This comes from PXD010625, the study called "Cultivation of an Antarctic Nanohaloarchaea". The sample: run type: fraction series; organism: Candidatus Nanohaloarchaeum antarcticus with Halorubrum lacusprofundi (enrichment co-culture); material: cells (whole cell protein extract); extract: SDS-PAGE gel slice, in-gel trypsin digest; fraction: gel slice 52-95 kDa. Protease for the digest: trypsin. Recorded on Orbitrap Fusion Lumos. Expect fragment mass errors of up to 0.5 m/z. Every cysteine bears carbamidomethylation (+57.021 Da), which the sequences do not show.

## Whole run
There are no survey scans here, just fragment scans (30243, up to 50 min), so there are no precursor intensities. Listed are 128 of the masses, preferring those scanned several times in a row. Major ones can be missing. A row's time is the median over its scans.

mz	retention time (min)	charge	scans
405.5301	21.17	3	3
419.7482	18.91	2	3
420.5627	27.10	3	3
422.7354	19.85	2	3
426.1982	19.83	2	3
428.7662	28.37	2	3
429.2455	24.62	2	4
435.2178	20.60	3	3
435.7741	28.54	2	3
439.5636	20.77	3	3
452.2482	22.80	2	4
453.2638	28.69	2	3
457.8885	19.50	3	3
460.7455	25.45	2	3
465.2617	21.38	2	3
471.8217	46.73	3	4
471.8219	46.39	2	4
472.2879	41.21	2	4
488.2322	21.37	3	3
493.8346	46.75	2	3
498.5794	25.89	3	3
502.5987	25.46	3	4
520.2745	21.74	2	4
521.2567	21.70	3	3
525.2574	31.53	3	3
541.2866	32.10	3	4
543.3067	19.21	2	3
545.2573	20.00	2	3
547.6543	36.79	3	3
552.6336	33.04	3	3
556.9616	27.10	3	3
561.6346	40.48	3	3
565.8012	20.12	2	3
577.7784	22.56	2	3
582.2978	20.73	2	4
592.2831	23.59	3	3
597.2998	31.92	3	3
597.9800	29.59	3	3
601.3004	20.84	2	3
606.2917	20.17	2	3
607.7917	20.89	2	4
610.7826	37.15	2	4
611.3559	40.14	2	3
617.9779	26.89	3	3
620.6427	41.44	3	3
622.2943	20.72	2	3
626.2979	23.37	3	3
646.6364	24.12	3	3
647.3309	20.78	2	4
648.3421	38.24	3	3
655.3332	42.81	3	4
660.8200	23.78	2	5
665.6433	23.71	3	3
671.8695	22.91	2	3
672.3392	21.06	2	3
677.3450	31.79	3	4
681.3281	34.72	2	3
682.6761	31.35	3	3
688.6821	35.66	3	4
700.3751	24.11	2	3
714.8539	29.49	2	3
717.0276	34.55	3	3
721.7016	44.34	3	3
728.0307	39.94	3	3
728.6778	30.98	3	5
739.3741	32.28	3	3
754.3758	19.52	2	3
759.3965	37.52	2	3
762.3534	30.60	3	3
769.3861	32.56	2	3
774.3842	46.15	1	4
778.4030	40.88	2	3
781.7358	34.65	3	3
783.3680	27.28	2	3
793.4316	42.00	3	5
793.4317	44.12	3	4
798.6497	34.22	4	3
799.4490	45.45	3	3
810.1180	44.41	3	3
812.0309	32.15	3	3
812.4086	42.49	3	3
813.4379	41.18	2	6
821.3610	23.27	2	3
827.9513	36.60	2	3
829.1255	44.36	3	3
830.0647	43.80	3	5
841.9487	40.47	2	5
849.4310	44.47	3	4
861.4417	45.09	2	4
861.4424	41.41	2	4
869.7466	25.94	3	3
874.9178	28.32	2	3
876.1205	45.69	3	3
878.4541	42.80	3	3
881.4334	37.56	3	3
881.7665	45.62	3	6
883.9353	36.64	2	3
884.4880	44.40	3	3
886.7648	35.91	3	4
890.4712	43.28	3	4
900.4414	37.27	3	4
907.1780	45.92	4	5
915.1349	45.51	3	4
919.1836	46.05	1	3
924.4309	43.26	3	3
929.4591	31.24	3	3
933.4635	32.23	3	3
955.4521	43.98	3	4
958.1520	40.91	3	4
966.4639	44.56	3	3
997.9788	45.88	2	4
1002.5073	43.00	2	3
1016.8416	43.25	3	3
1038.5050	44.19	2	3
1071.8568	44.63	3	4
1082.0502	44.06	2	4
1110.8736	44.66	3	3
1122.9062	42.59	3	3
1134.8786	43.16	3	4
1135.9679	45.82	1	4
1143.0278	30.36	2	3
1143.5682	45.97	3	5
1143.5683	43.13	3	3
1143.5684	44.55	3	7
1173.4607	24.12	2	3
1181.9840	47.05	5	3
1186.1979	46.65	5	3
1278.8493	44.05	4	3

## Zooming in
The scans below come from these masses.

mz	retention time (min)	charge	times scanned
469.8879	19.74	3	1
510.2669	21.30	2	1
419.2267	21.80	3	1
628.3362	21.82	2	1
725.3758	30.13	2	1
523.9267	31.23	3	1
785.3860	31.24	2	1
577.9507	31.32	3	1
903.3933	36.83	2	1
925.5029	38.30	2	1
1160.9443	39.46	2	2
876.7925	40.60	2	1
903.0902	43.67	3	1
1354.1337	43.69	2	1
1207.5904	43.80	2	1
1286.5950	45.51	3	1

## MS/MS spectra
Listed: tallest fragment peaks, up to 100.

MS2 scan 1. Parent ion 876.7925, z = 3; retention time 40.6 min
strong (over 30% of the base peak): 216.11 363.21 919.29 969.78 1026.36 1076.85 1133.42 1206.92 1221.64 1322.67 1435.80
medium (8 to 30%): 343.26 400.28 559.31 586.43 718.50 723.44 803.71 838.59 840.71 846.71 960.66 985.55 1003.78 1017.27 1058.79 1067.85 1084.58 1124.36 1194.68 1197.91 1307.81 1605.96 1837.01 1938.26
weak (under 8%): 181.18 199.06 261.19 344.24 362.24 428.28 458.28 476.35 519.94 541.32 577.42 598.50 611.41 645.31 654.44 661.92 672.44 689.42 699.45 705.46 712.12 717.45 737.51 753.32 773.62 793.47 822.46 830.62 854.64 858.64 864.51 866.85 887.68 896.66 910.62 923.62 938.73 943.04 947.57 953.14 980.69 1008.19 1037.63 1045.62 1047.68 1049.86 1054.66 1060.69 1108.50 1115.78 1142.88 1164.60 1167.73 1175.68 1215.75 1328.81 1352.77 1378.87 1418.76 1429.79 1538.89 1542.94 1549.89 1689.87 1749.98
Annotated peaks: 199.06 b2-NH3, 216.11 b2, 343.26 y3, 362.24 y6++, 363.21 b3, 400.28 y4, 458.28 b4-H2O, 476.35 b4, 559.31 b5-H2O, 577.42 b5, 586.43 y5, 611.41 y10++, 661.92 y11++, 672.44 b6-H2O, 705.46 y6-H2O, 718.50 y12++, 723.44 y6, 803.71 y14++, 838.59 y7 or y15-NH3++, 846.71 y15++, 919.29 y17++, 953.14 b18++, 960.66 y18-H2O++, 969.78 y18++, 985.55 y8, 1017.27 y19-H2O++, 1026.36 y19++, 1067.85 y20-H2O++, 1076.85 y20++, 1084.58 y9, 1124.36 y21-H2O++, 1133.42 y21++, 1175.68 b12-NH3, 1197.91 y22-H2O++, 1206.92 y22++, 1221.64 y10, 1322.67 y11, 1418.76 y12-NH3, 1435.80 y12, 1605.96 y14, 1749.98 y16, 1837.01 y17
Top candidate: SQFLTLTSGSGILTHVFDHWGPVK via the M+1 peak
Match confidence: secure, 99%

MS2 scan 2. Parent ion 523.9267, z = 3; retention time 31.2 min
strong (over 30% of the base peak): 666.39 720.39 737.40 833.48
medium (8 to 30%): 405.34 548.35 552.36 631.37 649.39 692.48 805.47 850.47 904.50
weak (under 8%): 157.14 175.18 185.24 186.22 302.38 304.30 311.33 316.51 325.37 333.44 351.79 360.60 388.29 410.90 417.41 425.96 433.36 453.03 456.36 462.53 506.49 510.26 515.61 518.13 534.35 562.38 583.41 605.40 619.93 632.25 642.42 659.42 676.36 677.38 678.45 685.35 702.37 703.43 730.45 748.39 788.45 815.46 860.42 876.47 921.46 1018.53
Annotated peaks: 175.18 y1, 351.79 b6-H2O++, 405.34 y3, 548.35 b4, 552.36 y4, 631.37 b5-H2O, 632.25 b5-H2O isotope, 649.39 b5, 666.39 y5, 702.37 b6-H2O, 703.43 b6-H2O isotope, 720.39 b6, 737.40 y6, 805.47 a7, 833.48 b7, 850.47 y7, 904.50 b8, 921.46 y8, 1018.53 b9
Top candidate: RFEDTALANFTER
Match confidence: secure, 99%

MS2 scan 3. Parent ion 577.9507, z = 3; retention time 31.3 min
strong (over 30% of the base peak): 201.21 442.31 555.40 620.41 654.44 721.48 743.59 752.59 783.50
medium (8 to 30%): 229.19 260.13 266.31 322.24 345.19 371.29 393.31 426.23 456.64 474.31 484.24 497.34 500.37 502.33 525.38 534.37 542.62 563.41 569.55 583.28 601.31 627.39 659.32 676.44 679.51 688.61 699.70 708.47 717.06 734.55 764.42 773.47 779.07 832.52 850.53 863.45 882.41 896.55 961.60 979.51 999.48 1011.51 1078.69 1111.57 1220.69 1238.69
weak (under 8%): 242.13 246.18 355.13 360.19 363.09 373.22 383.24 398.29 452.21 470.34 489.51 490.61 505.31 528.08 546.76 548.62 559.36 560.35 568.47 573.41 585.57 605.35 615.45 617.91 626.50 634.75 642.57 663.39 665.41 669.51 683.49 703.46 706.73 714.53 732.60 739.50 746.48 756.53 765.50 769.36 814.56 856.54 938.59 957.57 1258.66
Annotated peaks: 201.21 a2, 229.19 b2, 246.18 y2, 393.31 y3, 426.23 y8++, 497.34 b9-H2O++, 563.41 y5, 620.41 y6, 654.44 b6, 679.51 y12-H2O++, 688.61 y12++, 703.46 y7-H2O, 717.06 y13++, 721.48 y7, 743.59 y14-H2O++ or b14++, 752.59 y14++, 832.52 y8-H2O, 850.53 y8, 882.41 b8, 961.60 y9-H2O, 979.51 y9, 1011.51 b9, 1078.69 y10, 1220.69 y11-H2O, 1238.69 y11
Top candidate: DIAGHCVEETGGLFVK
Match confidence: secure, 99%

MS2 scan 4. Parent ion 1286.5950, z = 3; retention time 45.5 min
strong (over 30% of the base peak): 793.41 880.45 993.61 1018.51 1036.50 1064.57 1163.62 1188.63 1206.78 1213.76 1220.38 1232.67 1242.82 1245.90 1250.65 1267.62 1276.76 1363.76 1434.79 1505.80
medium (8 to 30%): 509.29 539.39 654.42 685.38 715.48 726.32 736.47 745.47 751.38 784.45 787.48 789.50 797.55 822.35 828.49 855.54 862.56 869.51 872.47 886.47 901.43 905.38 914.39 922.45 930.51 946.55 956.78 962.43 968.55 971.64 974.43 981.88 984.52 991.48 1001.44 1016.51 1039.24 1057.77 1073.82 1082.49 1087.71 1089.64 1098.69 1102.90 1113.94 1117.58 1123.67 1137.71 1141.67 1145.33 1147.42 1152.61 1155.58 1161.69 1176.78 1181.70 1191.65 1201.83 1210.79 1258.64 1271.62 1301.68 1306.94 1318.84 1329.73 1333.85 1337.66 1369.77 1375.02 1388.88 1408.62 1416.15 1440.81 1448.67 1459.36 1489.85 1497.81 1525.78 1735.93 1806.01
Annotated peaks: 509.29 y4, 736.47 y6, 751.38 b7, 793.41 y7, 822.35 b8, 880.45 y8, 905.38 b9-H2O, 968.55 y19++, 993.61 y9, 1036.50 b10, 1064.57 y10, 1163.62 y11, 1276.76 y12, 1337.66 b13, 1363.76 y13, 1388.88 b28-H2O++, 1408.62 b14, 1434.79 y14, 1489.85 b30++, 1505.80 y15, 1735.93 y17
Top candidate: DAMGMNMATIATEAVCGVVEAETAASLVALSGNLCSDK
Match confidence: probable, 90%

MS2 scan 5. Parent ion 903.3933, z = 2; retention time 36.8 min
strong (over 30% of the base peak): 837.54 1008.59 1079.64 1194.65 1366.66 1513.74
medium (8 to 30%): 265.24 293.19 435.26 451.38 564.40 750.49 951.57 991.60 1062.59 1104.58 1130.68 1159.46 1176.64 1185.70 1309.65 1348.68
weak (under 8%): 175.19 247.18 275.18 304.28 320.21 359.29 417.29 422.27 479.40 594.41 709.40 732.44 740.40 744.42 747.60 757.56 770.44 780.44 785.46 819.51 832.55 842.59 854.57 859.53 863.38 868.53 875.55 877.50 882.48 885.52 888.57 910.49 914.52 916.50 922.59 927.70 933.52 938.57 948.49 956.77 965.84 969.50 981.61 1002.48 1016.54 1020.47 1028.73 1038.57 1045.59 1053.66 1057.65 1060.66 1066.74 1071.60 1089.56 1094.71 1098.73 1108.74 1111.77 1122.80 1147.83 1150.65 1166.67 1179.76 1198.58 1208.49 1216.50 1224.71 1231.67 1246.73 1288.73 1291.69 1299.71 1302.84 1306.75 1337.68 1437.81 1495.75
Annotated peaks: 175.19 y1, 265.24 a2, 275.18 b2-H2O, 293.19 b2, 304.28 y2, 422.27 b3-H2O, 451.38 y3, 564.40 y4, 709.40 b6-H2O, 732.44 y5-H2O, 750.49 y5, 780.44 b7-H2O, 819.51 y6-H2O, 837.54 y6, 933.52 y7-H2O, 951.57 y7, 969.50 b9, 991.60 y8-NH3, 1008.59 y8, 1038.57 b10-H2O, 1062.59 y9-NH3, 1079.64 y9, 1176.64 y10-H2O, 1194.65 y10, 1291.69 y11-H2O, 1309.65 y11, 1337.68 b12-H2O, 1348.68 y12-H2O, 1366.66 y12, 1495.75 y13-H2O, 1513.74 y13
Top candidate: EYFGDDAGNSWIFER
Match confidence: secure, 99%

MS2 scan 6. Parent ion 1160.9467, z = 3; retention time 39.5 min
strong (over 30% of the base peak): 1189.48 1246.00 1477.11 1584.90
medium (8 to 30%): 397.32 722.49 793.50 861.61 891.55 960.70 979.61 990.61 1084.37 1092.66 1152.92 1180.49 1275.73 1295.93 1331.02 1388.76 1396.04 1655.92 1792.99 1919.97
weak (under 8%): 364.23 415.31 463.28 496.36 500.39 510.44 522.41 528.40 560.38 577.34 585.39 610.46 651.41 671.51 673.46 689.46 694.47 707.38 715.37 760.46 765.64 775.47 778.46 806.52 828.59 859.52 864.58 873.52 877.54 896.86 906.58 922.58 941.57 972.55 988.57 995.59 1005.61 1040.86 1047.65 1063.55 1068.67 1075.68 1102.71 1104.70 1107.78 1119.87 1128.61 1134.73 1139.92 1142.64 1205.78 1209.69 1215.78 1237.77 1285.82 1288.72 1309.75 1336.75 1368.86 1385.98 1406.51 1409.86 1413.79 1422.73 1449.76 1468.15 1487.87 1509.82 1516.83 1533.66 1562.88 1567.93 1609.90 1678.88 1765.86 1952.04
Annotated peaks: nothing assigned
Top candidate: unidentified

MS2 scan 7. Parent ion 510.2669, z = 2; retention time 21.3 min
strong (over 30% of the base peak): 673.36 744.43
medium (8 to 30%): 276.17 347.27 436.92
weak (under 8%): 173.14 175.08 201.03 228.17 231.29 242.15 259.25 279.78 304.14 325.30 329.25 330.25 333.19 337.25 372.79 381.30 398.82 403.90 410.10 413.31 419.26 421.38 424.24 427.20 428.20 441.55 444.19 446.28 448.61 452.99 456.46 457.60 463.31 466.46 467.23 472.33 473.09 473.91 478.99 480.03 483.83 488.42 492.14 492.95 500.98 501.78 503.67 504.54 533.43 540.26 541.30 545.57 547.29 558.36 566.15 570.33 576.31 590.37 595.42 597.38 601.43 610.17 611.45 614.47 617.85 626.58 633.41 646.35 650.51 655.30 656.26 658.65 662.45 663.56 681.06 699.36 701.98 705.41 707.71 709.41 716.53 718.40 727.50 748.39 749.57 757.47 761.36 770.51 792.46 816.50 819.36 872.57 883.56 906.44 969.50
Annotated peaks: 175.08 y1, 228.17 y2-H2O, 276.17 b2, 329.25 b3-H2O, 333.19 y3, 337.25 y6++, 347.27 b3, 372.79 y7++, 436.92 y8++, 576.31 y5, 655.30 y6-H2O, 673.36 y6, 744.43 y7, 872.57 y8
Top candidate: FKAPNESAR
Match confidence: secure, 99%

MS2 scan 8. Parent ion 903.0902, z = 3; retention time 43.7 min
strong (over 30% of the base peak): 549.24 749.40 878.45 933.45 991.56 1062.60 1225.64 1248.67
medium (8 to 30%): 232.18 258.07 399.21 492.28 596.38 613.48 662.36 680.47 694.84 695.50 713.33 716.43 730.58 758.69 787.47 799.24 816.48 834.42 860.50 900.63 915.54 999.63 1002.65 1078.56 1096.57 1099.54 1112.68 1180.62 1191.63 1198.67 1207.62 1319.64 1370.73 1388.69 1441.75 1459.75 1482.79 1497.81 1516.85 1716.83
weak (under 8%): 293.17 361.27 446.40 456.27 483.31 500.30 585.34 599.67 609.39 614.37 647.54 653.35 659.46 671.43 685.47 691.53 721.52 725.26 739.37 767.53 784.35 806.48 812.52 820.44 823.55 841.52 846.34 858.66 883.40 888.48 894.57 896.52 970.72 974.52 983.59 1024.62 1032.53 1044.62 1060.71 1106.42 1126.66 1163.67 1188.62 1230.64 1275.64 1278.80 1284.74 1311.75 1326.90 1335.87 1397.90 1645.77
Annotated peaks: 232.18 y2, 361.27 y3, 492.28 y4, 549.24 y5, 596.38 b7-H2O or y11++, 613.48 b12++, 614.37 b7, 653.35 b8-H2O, 662.36 y6, 671.43 b8, 694.84 b13++, 721.52 b14-H2O++, 730.58 b14++, 749.40 y7, 816.48 b9-H2O, 823.55 b16++, 834.42 b9, 860.50 y8-H2O, 878.45 y8, 915.54 b10-H2O or b18++, 933.45 b10, 974.52 y9-NH3, 991.56 y9, 1044.62 y10-H2O, 1062.60 y10, 1078.56 b11-H2O, 1096.57 b11, 1099.54 b22-H2O++, 1191.63 y11, 1207.62 b12-H2O, 1225.64 b12, 1230.64 y12-H2O, 1248.67 y12, 1319.64 y13, 1370.73 b13-H2O, 1388.69 b13, 1441.75 b14-H2O, 1459.75 b14, 1482.79 y14, 1516.85 b15, 1645.77 b16, 1716.83 b17
Top candidate: LGTEGGVGYVYEYAGEAIESLGMEGR
Match confidence: secure, 99%

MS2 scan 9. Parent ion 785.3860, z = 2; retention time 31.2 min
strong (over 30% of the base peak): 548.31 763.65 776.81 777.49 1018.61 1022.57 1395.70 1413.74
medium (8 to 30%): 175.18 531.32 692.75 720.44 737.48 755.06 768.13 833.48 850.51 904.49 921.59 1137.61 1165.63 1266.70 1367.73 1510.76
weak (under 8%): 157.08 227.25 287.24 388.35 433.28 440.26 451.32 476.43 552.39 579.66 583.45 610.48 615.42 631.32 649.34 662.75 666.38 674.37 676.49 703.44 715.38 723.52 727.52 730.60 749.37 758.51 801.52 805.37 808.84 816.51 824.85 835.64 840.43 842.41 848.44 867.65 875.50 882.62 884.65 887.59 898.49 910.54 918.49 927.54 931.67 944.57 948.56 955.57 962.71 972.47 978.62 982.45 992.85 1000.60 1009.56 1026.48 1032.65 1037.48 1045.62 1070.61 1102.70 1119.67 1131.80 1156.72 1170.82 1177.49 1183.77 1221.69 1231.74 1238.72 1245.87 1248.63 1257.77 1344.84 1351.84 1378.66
Same neutral mass as scan 2, at another charge and at about the same time. Shared peaks include scan 2's b8, b9, y1, y4, y5, y6, y7 and y8.
Annotated peaks: 175.18 y1, 433.28 b3, 531.32 b4-NH3, 548.31 b4, 552.39 y4, 631.32 b5-H2O, 666.38 y5, 703.44 b6-NH3, 720.44 b6, 737.48 y6, 776.81 p-H2O++, 816.51 b7-NH3, 833.48 b7, 850.51 y7, 887.59 b8-NH3, 904.49 b8, 921.59 y8, 1000.60 b9-H2O, 1018.61 b9, 1022.57 y9, 1119.67 y10-H2O, 1137.61 y10, 1165.63 b10, 1238.72 a11, 1266.70 y11 or b11, 1367.73 a12, 1378.66 b12-NH3, 1395.70 b12, 1413.74 y12
Top candidate: RFEDTALANFTER
Match confidence: secure, 99%

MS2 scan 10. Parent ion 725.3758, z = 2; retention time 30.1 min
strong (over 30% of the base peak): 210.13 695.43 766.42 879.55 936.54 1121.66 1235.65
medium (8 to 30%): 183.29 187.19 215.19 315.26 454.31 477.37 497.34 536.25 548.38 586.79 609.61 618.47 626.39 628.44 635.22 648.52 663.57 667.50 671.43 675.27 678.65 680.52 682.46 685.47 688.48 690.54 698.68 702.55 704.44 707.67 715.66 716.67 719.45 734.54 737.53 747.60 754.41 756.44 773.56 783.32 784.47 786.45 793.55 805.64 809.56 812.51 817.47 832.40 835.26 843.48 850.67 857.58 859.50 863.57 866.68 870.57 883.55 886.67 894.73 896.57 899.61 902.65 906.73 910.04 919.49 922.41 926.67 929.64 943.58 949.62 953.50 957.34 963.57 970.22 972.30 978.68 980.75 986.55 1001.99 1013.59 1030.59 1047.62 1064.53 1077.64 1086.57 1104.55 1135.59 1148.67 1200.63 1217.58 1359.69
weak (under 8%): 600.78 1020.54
Annotated peaks: 187.19 a2, 215.19 b2, 477.37 y4, 497.34 b5-NH3, 548.38 y5, 618.47 y12++, 695.43 y6, 737.53 b8-H2O, 766.42 y7, 879.55 y8, 919.49 y9-NH3, 936.54 y9, 1047.62 y10-NH3, 1064.53 y10, 1104.55 y11-NH3, 1121.66 y11, 1235.65 y12
Top candidate: TLNGQGLAFATSNR
Match confidence: secure, 99%

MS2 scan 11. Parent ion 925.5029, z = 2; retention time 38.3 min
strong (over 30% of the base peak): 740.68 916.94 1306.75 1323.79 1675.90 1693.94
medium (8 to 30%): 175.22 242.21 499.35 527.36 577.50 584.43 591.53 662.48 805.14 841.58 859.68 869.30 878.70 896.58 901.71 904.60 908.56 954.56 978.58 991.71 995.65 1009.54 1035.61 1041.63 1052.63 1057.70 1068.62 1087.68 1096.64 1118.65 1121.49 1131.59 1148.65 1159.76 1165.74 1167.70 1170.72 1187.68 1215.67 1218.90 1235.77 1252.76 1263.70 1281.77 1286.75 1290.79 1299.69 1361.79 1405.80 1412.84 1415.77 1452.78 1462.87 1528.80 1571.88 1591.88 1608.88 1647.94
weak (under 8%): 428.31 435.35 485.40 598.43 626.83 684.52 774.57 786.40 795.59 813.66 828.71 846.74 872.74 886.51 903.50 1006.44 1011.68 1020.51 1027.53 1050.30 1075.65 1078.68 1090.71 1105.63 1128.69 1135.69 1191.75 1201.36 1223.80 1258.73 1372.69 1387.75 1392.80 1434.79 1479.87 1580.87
Annotated peaks: 175.22 y1, 242.21 a2, 435.35 y3, 499.35 a4, 527.36 b4, 584.43 b5, 662.48 y13++, 841.58 b8, 896.58 y8, 916.94 p-H2O++, 954.56 b9, 1009.54 y9, 1011.68 b10, 1068.62 b11, 1078.68 y10-H2O, 1096.64 y10, 1167.70 y11, 1187.68 a12, 1215.67 b12, 1258.73 a13, 1286.75 b13, 1306.75 y13-NH3, 1323.79 y13, 1387.75 a14, 1415.77 b14, 1434.79 y14-H2O, 1452.78 y14, 1528.80 b15, 1580.87 y15, 1647.94 a16, 1675.90 b16, 1693.94 y16
Top candidate: RIQEGVASLGGFAEIFR
Match confidence: secure, 99%

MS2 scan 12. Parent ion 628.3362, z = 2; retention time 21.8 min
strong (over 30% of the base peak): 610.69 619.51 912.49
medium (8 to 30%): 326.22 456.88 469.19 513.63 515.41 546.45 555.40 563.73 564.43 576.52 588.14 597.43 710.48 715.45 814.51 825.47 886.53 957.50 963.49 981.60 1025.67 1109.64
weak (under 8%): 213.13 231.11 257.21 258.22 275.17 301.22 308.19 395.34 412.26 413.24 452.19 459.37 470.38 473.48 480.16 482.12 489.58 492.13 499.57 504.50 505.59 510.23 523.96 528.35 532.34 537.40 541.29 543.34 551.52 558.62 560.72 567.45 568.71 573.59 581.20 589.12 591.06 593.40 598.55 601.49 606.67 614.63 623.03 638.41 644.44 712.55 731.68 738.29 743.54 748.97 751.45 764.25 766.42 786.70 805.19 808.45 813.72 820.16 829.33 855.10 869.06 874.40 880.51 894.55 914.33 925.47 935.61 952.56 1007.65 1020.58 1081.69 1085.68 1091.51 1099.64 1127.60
Annotated peaks: 213.13 b2-H2O, 231.11 b2, 257.21 y2-H2O, 258.22 y2-NH3, 275.17 y2, 326.22 b3-H2O, 412.26 y3, 456.88 y8++, 469.19 y4, 470.38 y4 isotope, 513.63 y9++, 528.35 b5-H2O, 546.45 b5 or b10-H2O++, 597.43 y5, 598.55 y5 isotope, 619.51 p-H2O++, 710.48 y6, 808.45 y7-NH3, 825.47 y7, 894.55 y8-H2O, 912.49 y8, 963.49 b9-H2O, 981.60 b9, 1007.65 y9-H2O, 1025.67 y9, 1109.64 b10
Top candidate: ETLSDLKGHQK
Match confidence: secure, 99%

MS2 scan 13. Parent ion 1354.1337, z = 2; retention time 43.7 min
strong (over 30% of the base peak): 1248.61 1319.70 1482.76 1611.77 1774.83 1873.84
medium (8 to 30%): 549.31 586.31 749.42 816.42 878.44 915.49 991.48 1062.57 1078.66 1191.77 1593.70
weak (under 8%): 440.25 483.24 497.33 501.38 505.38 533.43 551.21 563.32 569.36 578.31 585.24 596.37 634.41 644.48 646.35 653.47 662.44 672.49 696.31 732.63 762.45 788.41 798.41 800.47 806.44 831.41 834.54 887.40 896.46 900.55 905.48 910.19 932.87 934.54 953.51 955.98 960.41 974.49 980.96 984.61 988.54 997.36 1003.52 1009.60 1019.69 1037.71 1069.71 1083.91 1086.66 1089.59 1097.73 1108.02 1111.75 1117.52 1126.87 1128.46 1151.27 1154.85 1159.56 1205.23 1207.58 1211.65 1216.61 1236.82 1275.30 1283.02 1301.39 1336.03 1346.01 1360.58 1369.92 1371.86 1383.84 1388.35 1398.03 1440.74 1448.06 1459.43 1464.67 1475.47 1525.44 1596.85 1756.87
Same neutral mass as scan 8, in a different charge state and at about the same time. The peaks in common include that scan's y7, y8, y9, y10, y11, y12, y13 and y14.
Annotated peaks: 440.25 b5-H2O, 497.33 b6-H2O, 549.31 y5, 586.31 a7, 596.37 b7-H2O, 662.44 y6, 749.42 y7, 816.42 b9-H2O, 834.54 b9, 878.44 y8, 905.48 a10, 915.49 b10-H2O, 974.49 y9-NH3, 991.48 y9, 1062.57 y10, 1078.66 b11-H2O, 1191.77 y11, 1207.58 b12-H2O, 1248.61 y12, 1319.70 y13, 1464.67 y14-H2O, 1482.76 y14, 1593.70 y15-H2O, 1611.77 y15, 1756.87 y16-H2O, 1774.83 y16, 1873.84 y17
Top candidate: LGTEGGVGYVYEYAGEAIESLGMEGR
Match confidence: secure, 99%

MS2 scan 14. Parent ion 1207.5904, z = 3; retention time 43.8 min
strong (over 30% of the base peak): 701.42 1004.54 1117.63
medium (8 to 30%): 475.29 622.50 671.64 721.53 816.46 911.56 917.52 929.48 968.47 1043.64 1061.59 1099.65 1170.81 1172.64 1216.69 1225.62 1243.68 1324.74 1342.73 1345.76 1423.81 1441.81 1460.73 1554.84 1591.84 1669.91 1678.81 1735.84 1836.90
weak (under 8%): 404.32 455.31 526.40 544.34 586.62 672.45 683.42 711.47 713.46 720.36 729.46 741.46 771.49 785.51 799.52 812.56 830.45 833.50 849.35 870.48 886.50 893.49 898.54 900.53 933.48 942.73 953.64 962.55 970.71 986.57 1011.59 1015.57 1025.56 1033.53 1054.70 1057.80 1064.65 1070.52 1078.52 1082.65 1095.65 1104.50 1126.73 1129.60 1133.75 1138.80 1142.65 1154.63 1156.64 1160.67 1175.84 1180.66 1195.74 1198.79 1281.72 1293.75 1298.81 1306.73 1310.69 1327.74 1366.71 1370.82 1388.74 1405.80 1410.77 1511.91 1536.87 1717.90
Annotated peaks: 404.32 y4, 455.31 b6-H2O, 475.29 y5, 526.40 b7-H2O, 544.34 b7, 622.50 b14++, 683.42 y7-H2O, 701.42 y7, 711.47 b9-H2O, 721.53 b16++, 729.46 b9, 812.56 b10-H2O, 816.46 y8, 830.45 b10, 911.56 b11-H2O, 917.52 y9, 929.48 b11, 942.73 b20++, 986.57 y10-H2O, 1004.54 y10, 1015.57 a12, 1025.56 b12-H2O, 1043.64 b12, 1099.65 y11-H2O, 1117.63 y11, 1154.63 b13-H2O, 1172.64 b13, 1216.69 y12, 1225.62 b14-H2O, 1243.68 b14, 1324.74 b15-H2O, 1327.74 y13-H2O, 1342.73 b15, 1345.76 y13, 1423.81 b16-H2O, 1441.81 b16, 1460.73 y14, 1536.87 b17-H2O, 1554.84 b17, 1591.84 y15, 1669.91 b18, 1678.81 y16, 1717.90 y17-H2O, 1735.84 y17, 1836.90 y18
Top candidate: GGGTSLAGQTVNEAVVLDLTGSMDEVLSTDPEAGTAR via the M+2 peak
Match confidence: secure, 99%

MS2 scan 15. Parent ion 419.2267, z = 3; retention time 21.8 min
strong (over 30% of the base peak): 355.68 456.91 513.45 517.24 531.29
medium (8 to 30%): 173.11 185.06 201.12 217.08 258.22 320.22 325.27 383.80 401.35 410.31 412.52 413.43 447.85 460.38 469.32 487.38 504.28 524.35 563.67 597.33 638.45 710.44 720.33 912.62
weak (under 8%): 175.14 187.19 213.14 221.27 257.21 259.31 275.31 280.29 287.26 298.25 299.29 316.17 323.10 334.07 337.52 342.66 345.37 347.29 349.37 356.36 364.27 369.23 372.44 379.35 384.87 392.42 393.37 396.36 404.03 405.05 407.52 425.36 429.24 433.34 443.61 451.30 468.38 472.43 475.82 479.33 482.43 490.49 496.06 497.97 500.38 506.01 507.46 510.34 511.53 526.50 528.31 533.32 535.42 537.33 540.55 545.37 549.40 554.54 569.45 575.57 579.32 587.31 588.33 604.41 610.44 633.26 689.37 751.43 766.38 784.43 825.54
Same neutral mass as scan 12, in a different charge state and at about the same time. The peaks in common include scan 12's y3, y4, y5, y6, y7, y8, y8++ and y9++.
Annotated peaks: 258.22 y2-NH3, 275.31 y2, 355.68 y6++, 412.52 y3, 447.85 y8-H2O++, 456.91 y8++, 469.32 y4, 513.45 y9++, 597.33 y5, 710.44 y6, 825.54 y7, 912.62 y8
Top candidate: ETLSDLKGHQK
Match confidence: secure, 99%

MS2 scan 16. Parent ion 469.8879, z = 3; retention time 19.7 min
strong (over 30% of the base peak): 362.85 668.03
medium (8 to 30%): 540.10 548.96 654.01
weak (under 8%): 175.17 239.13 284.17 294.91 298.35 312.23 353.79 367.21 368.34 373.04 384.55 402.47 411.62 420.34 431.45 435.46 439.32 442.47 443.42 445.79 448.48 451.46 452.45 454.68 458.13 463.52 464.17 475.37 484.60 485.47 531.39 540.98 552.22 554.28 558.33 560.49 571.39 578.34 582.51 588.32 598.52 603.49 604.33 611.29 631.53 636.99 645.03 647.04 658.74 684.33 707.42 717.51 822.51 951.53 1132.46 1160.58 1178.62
Annotated peaks: nothing assigned
Top candidate: no confident match

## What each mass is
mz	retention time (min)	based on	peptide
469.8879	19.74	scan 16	not assigned
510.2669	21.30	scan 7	FKAPNESAR
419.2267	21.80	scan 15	ETLSDLKGHQK
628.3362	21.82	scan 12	ETLSDLKGHQK
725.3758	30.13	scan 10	TLNGQGLAFATSNR
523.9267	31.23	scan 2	RFEDTALANFTER
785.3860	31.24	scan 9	RFEDTALANFTER
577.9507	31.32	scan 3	DIAGHCVEETGGLFVK
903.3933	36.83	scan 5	EYFGDDAGNSWIFER
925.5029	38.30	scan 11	RIQEGVASLGGFAEIFR
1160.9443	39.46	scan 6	not assigned
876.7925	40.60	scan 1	SQFLTLTSGSGILTHVFDHWGPVK via the M+1 peak
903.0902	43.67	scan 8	LGTEGGVGYVYEYAGEAIESLGMEGR
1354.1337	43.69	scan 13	LGTEGGVGYVYEYAGEAIESLGMEGR
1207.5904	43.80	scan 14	GGGTSLAGQTVNEAVVLDLTGSMDEVLSTDPEAGTAR via the M+2 peak
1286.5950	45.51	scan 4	DAMGMNMATIATEAVCGVVEAETAASLVALSGNLCSDK